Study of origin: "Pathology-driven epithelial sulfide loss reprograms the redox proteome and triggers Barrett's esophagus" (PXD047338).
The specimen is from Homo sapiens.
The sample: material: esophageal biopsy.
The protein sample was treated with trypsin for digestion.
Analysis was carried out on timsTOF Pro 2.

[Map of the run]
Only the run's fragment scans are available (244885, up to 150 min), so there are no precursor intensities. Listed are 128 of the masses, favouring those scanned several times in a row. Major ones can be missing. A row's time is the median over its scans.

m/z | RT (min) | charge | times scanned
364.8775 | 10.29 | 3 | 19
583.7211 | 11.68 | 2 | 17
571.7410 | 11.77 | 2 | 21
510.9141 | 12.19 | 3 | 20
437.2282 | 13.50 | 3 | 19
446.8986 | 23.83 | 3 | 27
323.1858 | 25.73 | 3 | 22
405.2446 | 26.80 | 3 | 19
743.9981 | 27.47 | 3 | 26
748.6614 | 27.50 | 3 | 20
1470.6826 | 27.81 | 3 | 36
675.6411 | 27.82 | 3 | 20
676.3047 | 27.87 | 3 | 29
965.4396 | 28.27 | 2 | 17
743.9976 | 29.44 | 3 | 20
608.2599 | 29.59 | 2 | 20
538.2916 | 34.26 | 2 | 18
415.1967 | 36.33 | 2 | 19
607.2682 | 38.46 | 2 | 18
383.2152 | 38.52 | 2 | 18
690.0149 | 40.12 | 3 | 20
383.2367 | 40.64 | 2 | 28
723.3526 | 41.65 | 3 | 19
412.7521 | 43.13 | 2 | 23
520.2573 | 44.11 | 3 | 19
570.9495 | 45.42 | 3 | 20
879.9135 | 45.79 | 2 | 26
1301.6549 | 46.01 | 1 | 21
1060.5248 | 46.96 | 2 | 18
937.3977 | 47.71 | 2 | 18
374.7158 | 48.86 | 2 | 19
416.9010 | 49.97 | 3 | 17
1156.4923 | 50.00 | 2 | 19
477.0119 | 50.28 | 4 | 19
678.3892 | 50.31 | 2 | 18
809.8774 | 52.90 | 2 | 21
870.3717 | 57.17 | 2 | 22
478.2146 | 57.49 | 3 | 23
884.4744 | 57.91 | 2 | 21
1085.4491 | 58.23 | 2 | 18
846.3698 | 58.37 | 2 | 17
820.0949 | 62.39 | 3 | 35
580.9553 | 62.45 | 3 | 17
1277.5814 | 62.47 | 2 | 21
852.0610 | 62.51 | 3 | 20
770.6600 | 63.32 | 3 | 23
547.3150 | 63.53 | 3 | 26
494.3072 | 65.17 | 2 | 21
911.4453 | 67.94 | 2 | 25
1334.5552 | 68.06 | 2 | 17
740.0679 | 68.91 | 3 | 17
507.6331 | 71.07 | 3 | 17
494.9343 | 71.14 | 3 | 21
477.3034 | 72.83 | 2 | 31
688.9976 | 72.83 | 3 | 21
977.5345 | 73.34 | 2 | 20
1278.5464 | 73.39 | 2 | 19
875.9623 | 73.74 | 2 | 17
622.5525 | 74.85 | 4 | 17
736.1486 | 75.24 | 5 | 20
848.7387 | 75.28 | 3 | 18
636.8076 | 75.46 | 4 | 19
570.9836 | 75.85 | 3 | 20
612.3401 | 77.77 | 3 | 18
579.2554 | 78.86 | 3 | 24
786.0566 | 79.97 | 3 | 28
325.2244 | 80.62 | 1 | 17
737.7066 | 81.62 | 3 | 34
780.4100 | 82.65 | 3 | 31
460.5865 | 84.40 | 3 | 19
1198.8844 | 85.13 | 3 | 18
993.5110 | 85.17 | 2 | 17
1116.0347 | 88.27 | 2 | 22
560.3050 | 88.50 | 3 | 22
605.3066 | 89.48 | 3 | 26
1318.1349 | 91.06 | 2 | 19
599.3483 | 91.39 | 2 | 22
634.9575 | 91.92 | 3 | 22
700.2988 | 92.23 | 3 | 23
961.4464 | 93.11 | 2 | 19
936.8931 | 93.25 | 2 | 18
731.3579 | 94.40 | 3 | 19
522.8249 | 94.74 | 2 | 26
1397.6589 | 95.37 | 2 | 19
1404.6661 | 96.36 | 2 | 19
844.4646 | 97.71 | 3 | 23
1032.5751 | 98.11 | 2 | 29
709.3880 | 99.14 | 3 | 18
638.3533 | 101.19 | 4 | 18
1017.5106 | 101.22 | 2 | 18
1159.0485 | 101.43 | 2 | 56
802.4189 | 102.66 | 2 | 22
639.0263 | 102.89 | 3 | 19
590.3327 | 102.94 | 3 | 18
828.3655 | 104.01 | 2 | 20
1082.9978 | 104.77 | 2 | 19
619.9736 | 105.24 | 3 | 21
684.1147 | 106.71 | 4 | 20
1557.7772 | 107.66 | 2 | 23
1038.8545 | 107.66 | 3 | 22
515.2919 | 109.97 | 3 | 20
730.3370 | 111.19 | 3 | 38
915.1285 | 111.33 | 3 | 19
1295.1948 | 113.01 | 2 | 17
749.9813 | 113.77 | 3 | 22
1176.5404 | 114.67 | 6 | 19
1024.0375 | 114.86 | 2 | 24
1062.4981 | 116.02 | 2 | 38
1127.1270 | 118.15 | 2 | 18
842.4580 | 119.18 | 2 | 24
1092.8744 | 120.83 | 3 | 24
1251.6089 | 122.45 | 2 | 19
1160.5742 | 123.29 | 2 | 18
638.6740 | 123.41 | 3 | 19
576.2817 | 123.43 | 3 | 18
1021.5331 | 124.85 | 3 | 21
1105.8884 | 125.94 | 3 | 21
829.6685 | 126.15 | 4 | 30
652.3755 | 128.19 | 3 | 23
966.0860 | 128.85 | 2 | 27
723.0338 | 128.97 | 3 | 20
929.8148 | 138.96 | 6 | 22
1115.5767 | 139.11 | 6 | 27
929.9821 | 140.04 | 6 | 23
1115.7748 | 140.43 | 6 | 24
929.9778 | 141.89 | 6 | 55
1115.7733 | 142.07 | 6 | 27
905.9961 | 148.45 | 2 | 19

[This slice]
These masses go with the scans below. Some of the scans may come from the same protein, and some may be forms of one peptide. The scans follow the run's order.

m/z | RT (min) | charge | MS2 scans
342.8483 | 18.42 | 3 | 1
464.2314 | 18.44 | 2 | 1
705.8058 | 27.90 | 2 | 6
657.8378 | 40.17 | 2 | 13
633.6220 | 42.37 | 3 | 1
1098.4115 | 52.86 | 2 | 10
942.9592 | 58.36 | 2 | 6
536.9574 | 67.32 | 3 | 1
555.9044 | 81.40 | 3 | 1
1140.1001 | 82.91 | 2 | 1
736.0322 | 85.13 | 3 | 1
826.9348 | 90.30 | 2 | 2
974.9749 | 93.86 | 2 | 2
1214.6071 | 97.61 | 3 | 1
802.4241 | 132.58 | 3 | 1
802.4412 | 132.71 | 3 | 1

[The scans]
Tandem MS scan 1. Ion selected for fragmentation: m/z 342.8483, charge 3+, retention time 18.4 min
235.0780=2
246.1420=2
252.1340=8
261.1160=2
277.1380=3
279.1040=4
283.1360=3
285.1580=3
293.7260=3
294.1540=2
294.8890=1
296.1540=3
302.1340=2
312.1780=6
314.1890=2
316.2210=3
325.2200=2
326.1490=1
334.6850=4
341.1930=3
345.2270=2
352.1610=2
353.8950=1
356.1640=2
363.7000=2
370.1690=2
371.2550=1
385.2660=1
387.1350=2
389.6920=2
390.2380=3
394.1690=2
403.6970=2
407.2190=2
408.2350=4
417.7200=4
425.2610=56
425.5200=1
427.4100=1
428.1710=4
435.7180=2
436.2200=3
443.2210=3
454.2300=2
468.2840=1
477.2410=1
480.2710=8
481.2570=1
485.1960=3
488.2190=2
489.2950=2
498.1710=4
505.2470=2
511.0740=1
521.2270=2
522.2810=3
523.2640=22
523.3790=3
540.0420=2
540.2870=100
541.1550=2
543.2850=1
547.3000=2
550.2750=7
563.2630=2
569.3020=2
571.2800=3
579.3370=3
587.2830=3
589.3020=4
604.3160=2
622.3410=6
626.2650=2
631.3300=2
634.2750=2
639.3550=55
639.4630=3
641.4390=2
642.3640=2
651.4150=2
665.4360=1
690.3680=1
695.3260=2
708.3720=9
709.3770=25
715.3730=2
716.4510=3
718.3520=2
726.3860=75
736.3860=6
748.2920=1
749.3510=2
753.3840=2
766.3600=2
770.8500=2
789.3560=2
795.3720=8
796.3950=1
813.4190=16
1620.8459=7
Marked peaks: 312.1780 y2 +HR; 425.2610 y3 +L; 540.2870 y4 +D; 639.3550 y5 +V; 726.3860 y6 +S; 363.7000 y6^2+; 813.4190 y7 +S; 407.2190 y7^2+; 435.7180 y8^2+ +G; 408.2350 y3-NH3; 522.2810 y4-H2O; 523.2640 y4-NH3; 708.3720 y6-H2O; 796.3950 y7-NH3; 283.1360 b4-H2O; 370.1690 b5-H2O; 302.1340 internal SVD
Sequence: VGGSSVDLHR
How sure: 0.99

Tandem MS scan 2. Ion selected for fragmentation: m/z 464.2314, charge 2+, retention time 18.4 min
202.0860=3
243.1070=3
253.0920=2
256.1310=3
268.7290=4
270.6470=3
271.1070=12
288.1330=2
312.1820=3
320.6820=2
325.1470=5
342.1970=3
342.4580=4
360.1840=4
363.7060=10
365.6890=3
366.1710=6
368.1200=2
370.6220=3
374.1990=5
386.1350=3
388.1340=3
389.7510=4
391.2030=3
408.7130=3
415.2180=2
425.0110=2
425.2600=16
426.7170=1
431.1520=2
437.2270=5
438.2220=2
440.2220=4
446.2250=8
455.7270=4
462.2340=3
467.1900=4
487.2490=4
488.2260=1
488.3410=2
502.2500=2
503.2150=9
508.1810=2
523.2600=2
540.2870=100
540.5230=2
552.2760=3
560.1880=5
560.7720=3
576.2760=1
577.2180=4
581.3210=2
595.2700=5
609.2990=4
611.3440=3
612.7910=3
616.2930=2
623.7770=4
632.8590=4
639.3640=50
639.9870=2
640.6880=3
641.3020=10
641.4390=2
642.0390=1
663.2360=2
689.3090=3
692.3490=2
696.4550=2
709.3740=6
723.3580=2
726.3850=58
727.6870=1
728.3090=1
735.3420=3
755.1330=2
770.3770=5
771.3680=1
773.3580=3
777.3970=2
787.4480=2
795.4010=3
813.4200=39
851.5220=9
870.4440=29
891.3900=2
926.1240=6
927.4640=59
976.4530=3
Compared with scan 1, this peptide measures about 99.07 Da lighter. Shared peaks include that scan's y2, y3, y4, y5, y6 and y7.
Marked peaks: 312.1820 y2 +HR; 425.2600 y3 +L; 540.2870 y4 +D; 270.6470 y4^2+; 639.3640 y5 +V; 726.3850 y6 +S; 813.4200 y7 +S; 870.4440 y8 +G; 202.0860 b3 +GGS; 503.2150 b6 +SVD; 616.2930 b7 +L; 523.2600 y4-NH3; 709.3740 y6-NH3; 795.4010 y7-H2O; 426.7170 y8-H2O^2+; 271.1070 b4-H2O; 735.3420 b8-H2O; 455.7270 parent-NH3^2+; 927.4640 parent; 415.2180 internal SVDL
Sequence: GGSSVDLHR
How sure: 0.99

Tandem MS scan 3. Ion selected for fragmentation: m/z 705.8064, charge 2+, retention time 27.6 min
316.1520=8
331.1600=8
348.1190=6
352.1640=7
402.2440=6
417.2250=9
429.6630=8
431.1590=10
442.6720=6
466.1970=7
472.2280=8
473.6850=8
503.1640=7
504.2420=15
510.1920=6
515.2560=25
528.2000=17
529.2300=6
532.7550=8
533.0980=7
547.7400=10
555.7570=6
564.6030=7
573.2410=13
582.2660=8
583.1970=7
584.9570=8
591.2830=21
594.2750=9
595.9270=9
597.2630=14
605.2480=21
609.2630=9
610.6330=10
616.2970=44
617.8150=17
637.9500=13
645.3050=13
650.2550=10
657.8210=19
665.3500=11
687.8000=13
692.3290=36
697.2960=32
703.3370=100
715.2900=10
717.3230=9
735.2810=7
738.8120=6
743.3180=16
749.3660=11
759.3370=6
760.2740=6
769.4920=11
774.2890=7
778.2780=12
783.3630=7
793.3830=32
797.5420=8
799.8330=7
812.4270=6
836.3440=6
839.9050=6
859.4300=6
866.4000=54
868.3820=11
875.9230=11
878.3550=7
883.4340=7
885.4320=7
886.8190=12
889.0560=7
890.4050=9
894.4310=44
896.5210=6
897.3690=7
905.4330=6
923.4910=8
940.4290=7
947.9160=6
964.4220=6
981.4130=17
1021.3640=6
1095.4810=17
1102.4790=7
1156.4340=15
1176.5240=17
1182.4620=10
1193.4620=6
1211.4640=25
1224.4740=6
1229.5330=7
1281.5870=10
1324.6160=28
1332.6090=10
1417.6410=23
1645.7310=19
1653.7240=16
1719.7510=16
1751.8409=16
Marked peaks: 515.2560 y4; 616.2970 y5 +T; 703.3370 y6 +S; 866.4000 y7 +Y; 981.4130 y8 +N[Deamidated]; 1095.4810 y9 +N; 316.1520 b3 +SLD; 1193.4620 y10-NH3; 528.2000 b5-NH3; 778.2780 b7-NH3; 878.3550 b8-H2O; 697.2960 parent-NH3^2+
Sequence: SLDNN[Deamidated]YSTPNER
How sure: 0.95

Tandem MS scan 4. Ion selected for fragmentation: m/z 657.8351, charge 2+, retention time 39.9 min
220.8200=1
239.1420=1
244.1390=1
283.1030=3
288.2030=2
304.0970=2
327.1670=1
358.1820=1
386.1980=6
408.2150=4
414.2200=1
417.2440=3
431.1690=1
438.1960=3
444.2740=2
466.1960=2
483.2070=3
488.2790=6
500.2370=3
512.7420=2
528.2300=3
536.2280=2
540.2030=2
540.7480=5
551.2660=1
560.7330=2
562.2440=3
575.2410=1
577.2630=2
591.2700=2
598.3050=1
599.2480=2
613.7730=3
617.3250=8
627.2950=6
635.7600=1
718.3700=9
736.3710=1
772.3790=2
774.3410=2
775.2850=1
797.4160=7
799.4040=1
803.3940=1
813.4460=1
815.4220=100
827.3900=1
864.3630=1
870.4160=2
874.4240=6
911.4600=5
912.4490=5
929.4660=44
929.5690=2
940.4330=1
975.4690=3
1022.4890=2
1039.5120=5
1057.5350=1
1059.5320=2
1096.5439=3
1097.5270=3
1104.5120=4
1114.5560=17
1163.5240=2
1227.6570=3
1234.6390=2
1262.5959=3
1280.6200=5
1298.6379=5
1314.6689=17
Marked peaks: 288.2030 y2 +LR; 417.2440 y3 +E; 488.2790 y4 +A; 617.3250 y5 +E; 718.3700 y6 +T; 815.4220 y7 +P; 408.2150 y7^2+; 929.4660 y8 +N; 1057.5350 y9 +Q; 1114.5560 y10 +G; 1227.6570 y11 +L; 386.1980 b4; 500.2370 b5 +N; 827.3900 b8 +PTE; 797.4160 y7-H2O; 911.4600 y8-H2O; 912.4490 y8-NH3; 1039.5120 y9-H2O; 1096.5439 y10-H2O; 1097.5270 y10-NH3; 1314.6689 parent; 528.2300 internal PTEAE
Sequence: SLGQNPTEAELR
How sure: 0.99

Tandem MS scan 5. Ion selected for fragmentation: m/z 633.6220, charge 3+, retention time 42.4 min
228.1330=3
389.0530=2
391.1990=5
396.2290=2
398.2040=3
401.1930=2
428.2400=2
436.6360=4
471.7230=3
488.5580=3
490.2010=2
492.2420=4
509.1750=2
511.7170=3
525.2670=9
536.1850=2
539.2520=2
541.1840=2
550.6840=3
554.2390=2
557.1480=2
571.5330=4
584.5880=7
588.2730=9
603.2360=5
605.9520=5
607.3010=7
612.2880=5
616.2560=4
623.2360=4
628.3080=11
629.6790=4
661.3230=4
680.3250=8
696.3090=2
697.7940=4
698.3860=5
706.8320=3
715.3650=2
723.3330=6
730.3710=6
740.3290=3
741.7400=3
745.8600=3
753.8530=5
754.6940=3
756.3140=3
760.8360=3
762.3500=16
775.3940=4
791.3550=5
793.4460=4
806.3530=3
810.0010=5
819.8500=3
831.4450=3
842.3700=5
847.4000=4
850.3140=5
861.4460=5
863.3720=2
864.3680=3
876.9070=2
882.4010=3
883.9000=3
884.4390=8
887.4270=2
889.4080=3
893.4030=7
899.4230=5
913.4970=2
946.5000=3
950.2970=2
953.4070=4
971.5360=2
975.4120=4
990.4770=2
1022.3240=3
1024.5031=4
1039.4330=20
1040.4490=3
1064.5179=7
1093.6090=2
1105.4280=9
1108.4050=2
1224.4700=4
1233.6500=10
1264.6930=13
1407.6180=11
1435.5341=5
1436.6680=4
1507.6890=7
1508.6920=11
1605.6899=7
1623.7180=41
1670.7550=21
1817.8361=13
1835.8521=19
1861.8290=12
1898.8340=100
Marked peaks: none
Sequence: not identified

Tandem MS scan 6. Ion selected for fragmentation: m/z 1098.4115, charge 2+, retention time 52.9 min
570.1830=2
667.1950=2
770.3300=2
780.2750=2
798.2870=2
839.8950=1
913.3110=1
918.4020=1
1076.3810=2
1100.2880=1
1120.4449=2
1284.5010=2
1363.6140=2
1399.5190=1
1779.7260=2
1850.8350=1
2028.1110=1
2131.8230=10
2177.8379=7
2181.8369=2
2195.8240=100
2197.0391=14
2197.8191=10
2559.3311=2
Marked peaks: 1120.4449 y10; 570.1830 b5; 798.2870 b7 +DL; 913.3110 b8 +D; 1076.3810 b9 +Y; 667.1950 b6-H2O; 780.2750 b7-H2O
Sequence: SM[Oxidation]GYDDLDYGM[Dioxidation]MSDYGTAR
How sure: 0.20
Could also be: SM[Oxidation]GYDDLDYGMM[Dioxidation]SDYGTAR [0.20]; another sequence or form [0.60]
The fragments leave the site open.

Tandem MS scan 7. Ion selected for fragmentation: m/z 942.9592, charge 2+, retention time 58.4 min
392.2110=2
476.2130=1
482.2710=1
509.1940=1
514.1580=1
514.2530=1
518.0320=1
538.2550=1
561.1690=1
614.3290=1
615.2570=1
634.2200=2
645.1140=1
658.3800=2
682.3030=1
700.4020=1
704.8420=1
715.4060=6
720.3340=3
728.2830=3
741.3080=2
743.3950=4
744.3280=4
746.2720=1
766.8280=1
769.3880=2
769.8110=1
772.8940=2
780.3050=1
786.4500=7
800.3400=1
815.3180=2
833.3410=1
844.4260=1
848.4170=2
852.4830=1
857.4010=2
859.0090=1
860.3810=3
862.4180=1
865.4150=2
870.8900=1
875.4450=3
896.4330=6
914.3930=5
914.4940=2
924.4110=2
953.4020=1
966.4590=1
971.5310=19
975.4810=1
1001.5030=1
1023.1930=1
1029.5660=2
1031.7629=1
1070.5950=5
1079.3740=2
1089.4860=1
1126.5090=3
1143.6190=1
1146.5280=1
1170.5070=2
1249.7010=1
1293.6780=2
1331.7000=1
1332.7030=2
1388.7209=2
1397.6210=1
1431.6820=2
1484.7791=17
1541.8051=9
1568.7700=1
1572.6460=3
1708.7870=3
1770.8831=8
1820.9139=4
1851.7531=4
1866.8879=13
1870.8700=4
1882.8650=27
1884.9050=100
Marked peaks: 658.3800 y6; 715.4060 y7 +G; 786.4500 y8 +A; 914.4940 y9 +Q; 971.5310 y10 +G; 1070.5950 y11 +V; 1484.7791 y15; 1541.8051 y16 +G; 1770.8831 y19 +GN[Deamidated]G; 815.3180 b9; 914.3930 b10 +V; 1170.5070 b13 +GQA; 848.4170 y18-H2O^2+; 953.4020 b11-H2O; 1884.9050 parent
Sequence: NGN[Deamidated]GGPGPYVGQAGTATLPR
How sure: 0.50
Could also be: N[Deamidated]GNGGPGPYVGQAGTATLPR [0.35]; another sequence or form [0.15]
The fragments leave the site open.

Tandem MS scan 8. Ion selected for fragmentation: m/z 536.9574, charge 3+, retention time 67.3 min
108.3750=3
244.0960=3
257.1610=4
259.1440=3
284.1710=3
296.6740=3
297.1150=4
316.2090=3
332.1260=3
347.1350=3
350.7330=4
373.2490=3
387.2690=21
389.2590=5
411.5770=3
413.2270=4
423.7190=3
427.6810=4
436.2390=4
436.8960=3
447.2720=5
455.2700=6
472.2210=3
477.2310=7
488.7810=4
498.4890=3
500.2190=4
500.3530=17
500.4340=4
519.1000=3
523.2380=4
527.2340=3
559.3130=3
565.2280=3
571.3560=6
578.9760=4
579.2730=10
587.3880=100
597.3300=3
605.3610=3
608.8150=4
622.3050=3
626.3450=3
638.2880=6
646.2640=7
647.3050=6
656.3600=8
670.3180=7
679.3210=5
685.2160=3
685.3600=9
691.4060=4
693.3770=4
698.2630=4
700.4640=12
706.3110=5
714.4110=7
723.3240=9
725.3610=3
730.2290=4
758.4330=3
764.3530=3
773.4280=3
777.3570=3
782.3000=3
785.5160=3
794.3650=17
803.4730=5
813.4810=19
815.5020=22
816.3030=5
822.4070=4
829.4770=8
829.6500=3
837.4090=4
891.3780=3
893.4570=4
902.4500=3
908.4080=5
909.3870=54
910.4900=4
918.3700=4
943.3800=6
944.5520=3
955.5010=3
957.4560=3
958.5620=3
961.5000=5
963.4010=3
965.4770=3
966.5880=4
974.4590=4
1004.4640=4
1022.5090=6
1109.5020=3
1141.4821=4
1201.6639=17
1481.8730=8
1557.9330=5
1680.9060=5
Marked peaks: 387.2690 y3 +IVR; 500.3530 y4 +I; 587.3880 y5 +S; 700.4640 y6 +I; 350.7330 y6^2+; 815.5020 y7 +D; 597.3300 y11^2+; 579.2730 b5; 723.3240 b7 +SG; 794.3650 b8 +A; 909.3870 b9 +D; 1109.5020 b11 +IS; 257.1610 y2-NH3; 706.3110 b7-NH3; 891.3780 b9-H2O; 1004.4640 b10-H2O
Sequence: KTEGYSGADISIIVR
How sure: 0.99

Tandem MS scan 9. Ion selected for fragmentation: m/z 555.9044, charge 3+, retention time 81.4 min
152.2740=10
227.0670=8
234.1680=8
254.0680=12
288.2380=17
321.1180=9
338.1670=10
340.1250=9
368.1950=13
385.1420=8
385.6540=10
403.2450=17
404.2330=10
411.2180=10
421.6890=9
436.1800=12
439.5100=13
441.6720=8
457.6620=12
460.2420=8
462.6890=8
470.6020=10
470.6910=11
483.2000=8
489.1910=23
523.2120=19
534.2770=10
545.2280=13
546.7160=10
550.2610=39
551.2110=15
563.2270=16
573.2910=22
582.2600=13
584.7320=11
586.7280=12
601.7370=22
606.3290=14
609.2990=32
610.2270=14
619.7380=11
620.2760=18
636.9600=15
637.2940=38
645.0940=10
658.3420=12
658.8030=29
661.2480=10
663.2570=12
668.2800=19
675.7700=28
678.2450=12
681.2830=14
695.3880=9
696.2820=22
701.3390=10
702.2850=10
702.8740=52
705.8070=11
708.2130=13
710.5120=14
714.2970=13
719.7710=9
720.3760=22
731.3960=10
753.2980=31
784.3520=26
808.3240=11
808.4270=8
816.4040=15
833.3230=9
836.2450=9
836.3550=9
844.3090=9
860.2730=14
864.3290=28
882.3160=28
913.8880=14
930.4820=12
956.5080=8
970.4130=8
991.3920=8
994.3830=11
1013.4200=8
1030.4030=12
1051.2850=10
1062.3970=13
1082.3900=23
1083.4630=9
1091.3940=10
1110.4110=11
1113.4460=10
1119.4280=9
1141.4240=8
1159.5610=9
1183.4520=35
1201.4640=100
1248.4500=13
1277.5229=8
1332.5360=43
Marked peaks: 550.2610 y4; 637.2940 y5 +S; 784.3520 y6 +F; 970.4130 y8 +GE; 675.7700 y11^2+ +LQD[Cation:Al]; 696.2820 b6; 753.2980 b7 +G; 573.2910 y5-CH4SO; 620.2760 y5-NH3; 1091.3940 y9-H2O; 610.2270 y10-H2O^2+; 1332.5360 y11-H2O; 411.2180 b4-H2O; 864.3290 b8-H2O; 668.2800 a6
Sequence: DSLLQDGEFSM[Oxidation]DLR plus an aluminium ion in place of three protons (+23.958 Da), site not determined
How sure: 0.40
Could also be: another sequence or form [0.60]

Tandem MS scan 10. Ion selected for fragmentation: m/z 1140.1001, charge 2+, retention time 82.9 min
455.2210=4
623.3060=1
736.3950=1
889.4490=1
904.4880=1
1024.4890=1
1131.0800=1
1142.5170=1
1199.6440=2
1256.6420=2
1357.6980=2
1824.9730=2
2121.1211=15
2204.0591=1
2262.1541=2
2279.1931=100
Marked peaks: 1199.6440 y11; 1256.6420 y12 +G; 1357.6980 y13 +T; 1824.9730 y18; 2121.1211 y21 +PQA; 455.2210 b5; 623.3060 b7 +PA; 736.3950 b8 +L; 904.4880 b10-H2O; 1131.0800 parent-H2O^2+; 2279.1931 parent
Sequence: SAPQAPALSVTGPITANSEQIAR
How sure: 0.90

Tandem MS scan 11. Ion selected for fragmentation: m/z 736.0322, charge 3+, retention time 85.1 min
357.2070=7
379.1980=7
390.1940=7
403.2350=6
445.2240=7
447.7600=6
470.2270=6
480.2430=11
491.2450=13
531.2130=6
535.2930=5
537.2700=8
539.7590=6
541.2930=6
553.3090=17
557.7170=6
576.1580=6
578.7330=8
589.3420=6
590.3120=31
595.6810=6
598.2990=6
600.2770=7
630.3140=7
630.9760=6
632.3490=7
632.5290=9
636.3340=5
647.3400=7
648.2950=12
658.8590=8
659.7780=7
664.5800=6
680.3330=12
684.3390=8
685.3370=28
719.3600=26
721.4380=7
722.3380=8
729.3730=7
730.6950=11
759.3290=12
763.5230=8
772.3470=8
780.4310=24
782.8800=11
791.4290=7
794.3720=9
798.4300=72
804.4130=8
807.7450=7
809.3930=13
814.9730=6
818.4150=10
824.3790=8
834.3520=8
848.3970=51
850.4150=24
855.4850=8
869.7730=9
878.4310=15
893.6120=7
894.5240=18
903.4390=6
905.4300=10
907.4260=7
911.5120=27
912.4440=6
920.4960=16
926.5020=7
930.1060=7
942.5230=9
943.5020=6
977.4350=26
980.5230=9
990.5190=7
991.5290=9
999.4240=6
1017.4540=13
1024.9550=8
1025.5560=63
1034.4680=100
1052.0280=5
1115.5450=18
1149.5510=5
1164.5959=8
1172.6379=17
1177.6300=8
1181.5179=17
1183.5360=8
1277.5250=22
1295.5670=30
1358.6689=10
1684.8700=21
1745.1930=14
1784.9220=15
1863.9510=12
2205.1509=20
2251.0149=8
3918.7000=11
Marked peaks: 491.2450 y4; 590.3120 y5 +V; 719.3600 y6 +E; 848.3970 y7 +E; 977.4350 y8 +E; 1034.4680 y9 +G; 1181.5179 y10 +F; 1295.5670 y11 +N; 648.2950 y11^2+; 357.2070 b3 +EKV; 685.3370 b6 +NVD; 798.4300 b7 +I; 911.5120 b8 +I; 1025.5560 b9 +N; 1172.6379 b10 +F; 1358.6689 b12 +GE; 1017.4540 y9-NH3; 553.3090 b5-NH3; 780.4310 b7-H2O
Sequence: EKVNVDIINFGEEEVNTEK
How sure: 0.99

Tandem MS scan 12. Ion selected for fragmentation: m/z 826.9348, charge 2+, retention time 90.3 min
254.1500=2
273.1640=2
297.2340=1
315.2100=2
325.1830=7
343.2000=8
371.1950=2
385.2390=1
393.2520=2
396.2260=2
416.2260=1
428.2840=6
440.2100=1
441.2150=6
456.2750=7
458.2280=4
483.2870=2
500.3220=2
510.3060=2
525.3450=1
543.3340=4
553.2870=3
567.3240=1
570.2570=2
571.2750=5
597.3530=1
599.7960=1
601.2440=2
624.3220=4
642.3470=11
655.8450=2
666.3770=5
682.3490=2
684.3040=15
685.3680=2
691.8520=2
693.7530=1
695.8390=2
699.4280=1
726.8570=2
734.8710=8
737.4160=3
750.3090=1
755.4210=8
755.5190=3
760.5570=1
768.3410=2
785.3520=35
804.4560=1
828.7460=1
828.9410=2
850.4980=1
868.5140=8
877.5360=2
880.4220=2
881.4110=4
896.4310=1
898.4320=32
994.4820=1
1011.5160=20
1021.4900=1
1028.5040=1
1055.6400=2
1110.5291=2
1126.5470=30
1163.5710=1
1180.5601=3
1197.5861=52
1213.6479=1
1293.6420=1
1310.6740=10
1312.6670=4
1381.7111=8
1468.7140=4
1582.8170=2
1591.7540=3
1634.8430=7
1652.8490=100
Marked peaks: 441.2150 y3 +HER; 570.2570 y4 +E; 684.3040 y5 +N; 785.3520 y6 +T; 898.4320 y7 +L; 1011.5160 y8 +L; 1126.5470 y9 +D; 1197.5861 y10 +A; 1310.6740 y11 +I; 655.8450 y11^2+; 1381.7111 y12 +A; 1468.7140 y13 +S; 734.8710 y13^2+; 343.2000 b4; 456.2750 b5 +I; 642.3470 b7 +AD; 755.4210 b8 +L; 868.5140 b9 +L; 768.3410 y6-NH3; 880.4220 y7-H2O; 881.4110 y7-NH3; 994.4820 y8-NH3; 1180.5601 y10-NH3; 1293.6420 y11-NH3; 682.3490 y12-H2O^2+; 254.1500 b3-H2O; 325.1830 b4-H2O; 737.4160 b8-H2O; 850.4980 b9-H2O; 428.2840 a5; 1652.8490 parent
Sequence: ALSAIADLLTNEHER
How sure: 0.99

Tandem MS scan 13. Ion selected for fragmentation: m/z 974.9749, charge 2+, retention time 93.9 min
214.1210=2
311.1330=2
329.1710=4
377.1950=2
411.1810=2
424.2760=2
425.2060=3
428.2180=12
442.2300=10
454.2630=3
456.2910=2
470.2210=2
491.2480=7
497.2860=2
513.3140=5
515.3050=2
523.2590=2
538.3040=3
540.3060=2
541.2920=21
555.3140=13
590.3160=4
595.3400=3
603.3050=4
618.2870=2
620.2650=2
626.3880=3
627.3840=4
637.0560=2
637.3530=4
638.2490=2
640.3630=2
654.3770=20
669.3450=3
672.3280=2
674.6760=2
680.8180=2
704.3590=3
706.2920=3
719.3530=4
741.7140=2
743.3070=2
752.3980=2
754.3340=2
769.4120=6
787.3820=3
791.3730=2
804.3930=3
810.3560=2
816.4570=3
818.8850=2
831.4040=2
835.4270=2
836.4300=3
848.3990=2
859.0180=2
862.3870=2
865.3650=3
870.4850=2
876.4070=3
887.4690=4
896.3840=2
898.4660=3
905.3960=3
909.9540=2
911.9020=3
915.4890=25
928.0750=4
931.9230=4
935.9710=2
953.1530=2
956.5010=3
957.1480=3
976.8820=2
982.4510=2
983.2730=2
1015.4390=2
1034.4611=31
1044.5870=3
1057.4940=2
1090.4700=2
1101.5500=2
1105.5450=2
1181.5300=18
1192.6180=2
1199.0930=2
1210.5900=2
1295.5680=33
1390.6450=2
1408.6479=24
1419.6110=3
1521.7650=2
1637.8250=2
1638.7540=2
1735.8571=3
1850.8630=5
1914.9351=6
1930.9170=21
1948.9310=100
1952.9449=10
Compared with scan 11, this peptide measures about 257.14 Da lighter. The peaks in common include that scan's y4, y5, y6, y7, y9, y10 and y11. Shifted by that mass: scan 11's b7 to 541.2920 (b5 here), b8 to 654.3770 (b6 here), b10 to 915.4890 (b8 here), b12 to 1101.5500 (b10 here).
Marked peaks: 491.2480 y4; 590.3160 y5 +V; 719.3530 y6 +E; 848.3990 y7 +E; 1034.4611 y9 +GE; 1181.5300 y10 +F; 1295.5680 y11 +N; 1408.6479 y12 +I; 1521.7650 y13 +I; 818.8850 y14^2+ +D; 1735.8571 y15 +V; 214.1210 b2 +VN; 428.2180 b4 +VD; 541.2920 b5 +I; 654.3770 b6 +I; 915.4890 b8 +NF; 1101.5500 b10 +GE; 1390.6450 y12-H2O; 411.1810 b4-NH3; 637.3530 b6-NH3; 898.4660 b8-NH3; 626.3880 a6; 442.2300 internal NVDI
Sequence: VNVDIINFGEEEVNTEK
How sure: 0.99

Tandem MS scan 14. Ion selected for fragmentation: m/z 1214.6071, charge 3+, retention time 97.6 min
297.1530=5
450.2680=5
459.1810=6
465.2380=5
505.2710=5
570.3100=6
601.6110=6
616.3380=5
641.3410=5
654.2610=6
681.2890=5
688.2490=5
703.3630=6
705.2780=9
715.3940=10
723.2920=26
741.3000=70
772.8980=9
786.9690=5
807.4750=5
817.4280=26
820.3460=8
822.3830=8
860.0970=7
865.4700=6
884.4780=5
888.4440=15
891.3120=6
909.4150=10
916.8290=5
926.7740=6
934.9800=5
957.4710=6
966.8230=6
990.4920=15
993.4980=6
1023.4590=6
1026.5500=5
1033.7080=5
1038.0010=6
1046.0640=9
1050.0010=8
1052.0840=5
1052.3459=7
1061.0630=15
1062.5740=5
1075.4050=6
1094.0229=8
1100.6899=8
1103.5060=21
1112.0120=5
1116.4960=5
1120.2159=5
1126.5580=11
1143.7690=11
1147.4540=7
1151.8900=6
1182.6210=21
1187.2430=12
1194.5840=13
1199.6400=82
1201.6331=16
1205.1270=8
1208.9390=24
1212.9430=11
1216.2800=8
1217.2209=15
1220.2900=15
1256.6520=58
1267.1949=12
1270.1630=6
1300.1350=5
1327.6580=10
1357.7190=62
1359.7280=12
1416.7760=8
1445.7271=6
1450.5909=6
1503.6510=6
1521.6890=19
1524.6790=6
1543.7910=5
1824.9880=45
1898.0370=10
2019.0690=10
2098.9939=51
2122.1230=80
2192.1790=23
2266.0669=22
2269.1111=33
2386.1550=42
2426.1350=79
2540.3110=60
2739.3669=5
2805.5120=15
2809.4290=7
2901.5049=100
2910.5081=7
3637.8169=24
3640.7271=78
Compared with scan 10, this peptide measures about 1362.61 Da heavier. Recurring here: scan 10's y11, y12, y13 and y18. Shifted by that mass: that scan's b8 to 2098.9939 (b22 here).
Marked peaks: 616.3380 y5; 703.3630 y6 +S; 817.4280 y7 +N; 888.4440 y8 +A; 1199.6400 y11 +PIT; 1256.6520 y12 +G; 1357.7190 y13 +T; 1543.7910 y15 +SV; 1824.9880 y18 +PAL; 1061.0630 y21^2+ +PQA; 2192.1790 y22 +A; 1270.1630 y25^2+ +PYS; 2901.5049 y29; 654.2610 b7; 741.3000 b8 +S; 1103.5060 b12; 1521.6890 b16; 2098.9939 b22; 2386.1550 b25 +SVT; 1182.6210 y11-NH3; 1052.0840 y21-H2O^2+; 723.2920 b8-H2O; 820.3460 b9-H2O; 1503.6510 b16-H2O; 2426.1350 b26-NH3; 1208.9390 parent-NH3^3+; 297.1530 internal APQ; 459.1810 internal NSEQ
Sequence: TSAGSYSSPPPAPYSAPQAPALSVTGPITANSEQIAR
How sure: 0.90

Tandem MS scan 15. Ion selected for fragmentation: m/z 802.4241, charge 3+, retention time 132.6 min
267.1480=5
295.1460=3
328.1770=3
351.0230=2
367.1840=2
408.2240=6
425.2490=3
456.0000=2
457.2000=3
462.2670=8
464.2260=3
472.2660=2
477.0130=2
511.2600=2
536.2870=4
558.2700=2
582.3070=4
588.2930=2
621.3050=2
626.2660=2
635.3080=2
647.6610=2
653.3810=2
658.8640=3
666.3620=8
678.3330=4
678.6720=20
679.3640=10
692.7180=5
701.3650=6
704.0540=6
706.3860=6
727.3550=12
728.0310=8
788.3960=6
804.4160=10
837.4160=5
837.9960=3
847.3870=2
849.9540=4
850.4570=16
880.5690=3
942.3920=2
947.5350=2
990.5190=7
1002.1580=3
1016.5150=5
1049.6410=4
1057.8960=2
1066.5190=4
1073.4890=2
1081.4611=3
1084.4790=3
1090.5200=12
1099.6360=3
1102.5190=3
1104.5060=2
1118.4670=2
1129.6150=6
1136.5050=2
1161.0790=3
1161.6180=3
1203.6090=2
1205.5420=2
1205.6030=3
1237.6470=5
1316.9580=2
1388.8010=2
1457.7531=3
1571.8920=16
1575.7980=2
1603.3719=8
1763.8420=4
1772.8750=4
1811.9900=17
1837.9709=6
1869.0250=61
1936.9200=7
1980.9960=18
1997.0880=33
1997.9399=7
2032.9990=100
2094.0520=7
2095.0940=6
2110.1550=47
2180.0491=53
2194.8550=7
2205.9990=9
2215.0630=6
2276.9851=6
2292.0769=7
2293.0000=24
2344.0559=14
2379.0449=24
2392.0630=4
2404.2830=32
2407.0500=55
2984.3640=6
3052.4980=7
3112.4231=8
Marked peaks: none
Sequence: no confident match

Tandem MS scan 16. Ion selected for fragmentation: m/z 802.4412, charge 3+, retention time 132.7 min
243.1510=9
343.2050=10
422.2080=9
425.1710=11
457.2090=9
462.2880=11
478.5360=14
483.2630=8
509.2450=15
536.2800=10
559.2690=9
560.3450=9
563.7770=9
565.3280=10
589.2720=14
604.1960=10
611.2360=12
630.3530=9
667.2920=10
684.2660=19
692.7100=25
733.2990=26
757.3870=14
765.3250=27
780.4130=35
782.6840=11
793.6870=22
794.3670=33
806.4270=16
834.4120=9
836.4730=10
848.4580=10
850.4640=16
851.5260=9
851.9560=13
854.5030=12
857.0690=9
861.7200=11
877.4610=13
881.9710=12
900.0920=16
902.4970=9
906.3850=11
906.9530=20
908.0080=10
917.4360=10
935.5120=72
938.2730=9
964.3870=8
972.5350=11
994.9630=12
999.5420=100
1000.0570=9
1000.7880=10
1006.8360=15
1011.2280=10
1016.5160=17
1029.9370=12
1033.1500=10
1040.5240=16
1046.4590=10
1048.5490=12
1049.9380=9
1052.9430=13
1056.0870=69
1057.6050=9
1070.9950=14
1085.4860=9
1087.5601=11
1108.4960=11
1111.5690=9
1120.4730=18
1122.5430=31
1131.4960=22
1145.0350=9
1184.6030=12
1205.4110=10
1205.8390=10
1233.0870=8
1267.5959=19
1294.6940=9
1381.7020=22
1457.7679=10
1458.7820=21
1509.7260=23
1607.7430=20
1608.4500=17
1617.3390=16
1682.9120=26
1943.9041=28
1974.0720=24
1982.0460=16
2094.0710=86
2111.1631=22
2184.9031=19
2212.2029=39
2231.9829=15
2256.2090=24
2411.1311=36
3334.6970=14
Marked peaks: 1016.5160 y9; 1458.7820 y13; 850.4640 y15^2+ +QL; 935.5120 y17^2+ +GI; 999.5420 y18^2+ +Q; 2111.1631 y19 +L; 1056.0870 y19^2+; 536.2800 b4; 972.5350 b17^2+; 1682.9120 y15-NH3; 2094.0710 b19-H2O
Sequence: FFLQGIQLN[Deamidated]TILPDARDPAFK
How sure: 0.55
Could also be: FFLQGIQ[Deamidated]LNTILPDARDPAFK [0.05]; another sequence or form [0.40]
The fragments leave the site open.

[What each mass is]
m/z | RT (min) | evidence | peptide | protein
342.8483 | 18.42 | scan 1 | VGGSSVDLHR | CTNND1
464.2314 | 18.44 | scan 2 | GGSSVDLHR | CTNND1
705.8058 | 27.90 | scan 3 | SLDNN[Deamidated]YSTPNER | CTNND1
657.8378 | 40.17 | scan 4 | SLGQNPTEAELR | CALML3
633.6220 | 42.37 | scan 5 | not assigned | -
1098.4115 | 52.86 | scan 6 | SM[Oxidation]GYDDLDYGM[Dioxidation]MSDYGTAR (only a guess) | CTNND1, if the peptide is right
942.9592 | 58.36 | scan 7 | NGN[Deamidated]GGPGPYVGQAGTATLPR (site uncertain) | CTNND1
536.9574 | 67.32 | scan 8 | KTEGYSGADISIIVR | VPS4A
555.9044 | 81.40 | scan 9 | DSLLQDGEFSM[Oxidation]DLR plus an aluminium ion in place of three protons (+23.958 Da), site not determined (only a guess) | PFN1, if the peptide is right
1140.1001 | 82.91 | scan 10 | SAPQAPALSVTGPITANSEQIAR | TOM1L2
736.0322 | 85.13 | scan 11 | EKVNVDIINFGEEEVNTEK | PSMD4 (or a close relative)
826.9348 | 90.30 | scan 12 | ALSAIADLLTNEHER | CTNND1
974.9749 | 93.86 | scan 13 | VNVDIINFGEEEVNTEK | PSMD4 (or a close relative)
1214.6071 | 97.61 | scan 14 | TSAGSYSSPPPAPYSAPQAPALSVTGPITANSEQIAR | TOM1L2
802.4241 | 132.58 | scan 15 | not assigned | -
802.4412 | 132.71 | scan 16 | FFLQGIQLN[Deamidated]TILPDARDPAFK (uncertain) | LAMP1, if the peptide is right

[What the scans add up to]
- Scans 1, 2, 3, 7 and 12: 5 peptides of Catenin delta-1 (CTNND1, O60716). These scans cover residues 185-204, 265-274, 711-725 and 899-910 of its 968 residues. Scan 6 may belong here too.
- Scans 10 and 14: 2 peptides of TOM1-like protein 2 (TOM1L2, Q6ZVM7). These scans cover residues 187-223 of its 507 residues.
- Scans 11 and 13: 2 peptides of 26S proteasome non-ATPase regulatory subunit 4 (PSMD4, P55036). These scans cover residues 134-152 of its 377 residues. Each could also come from a close relative.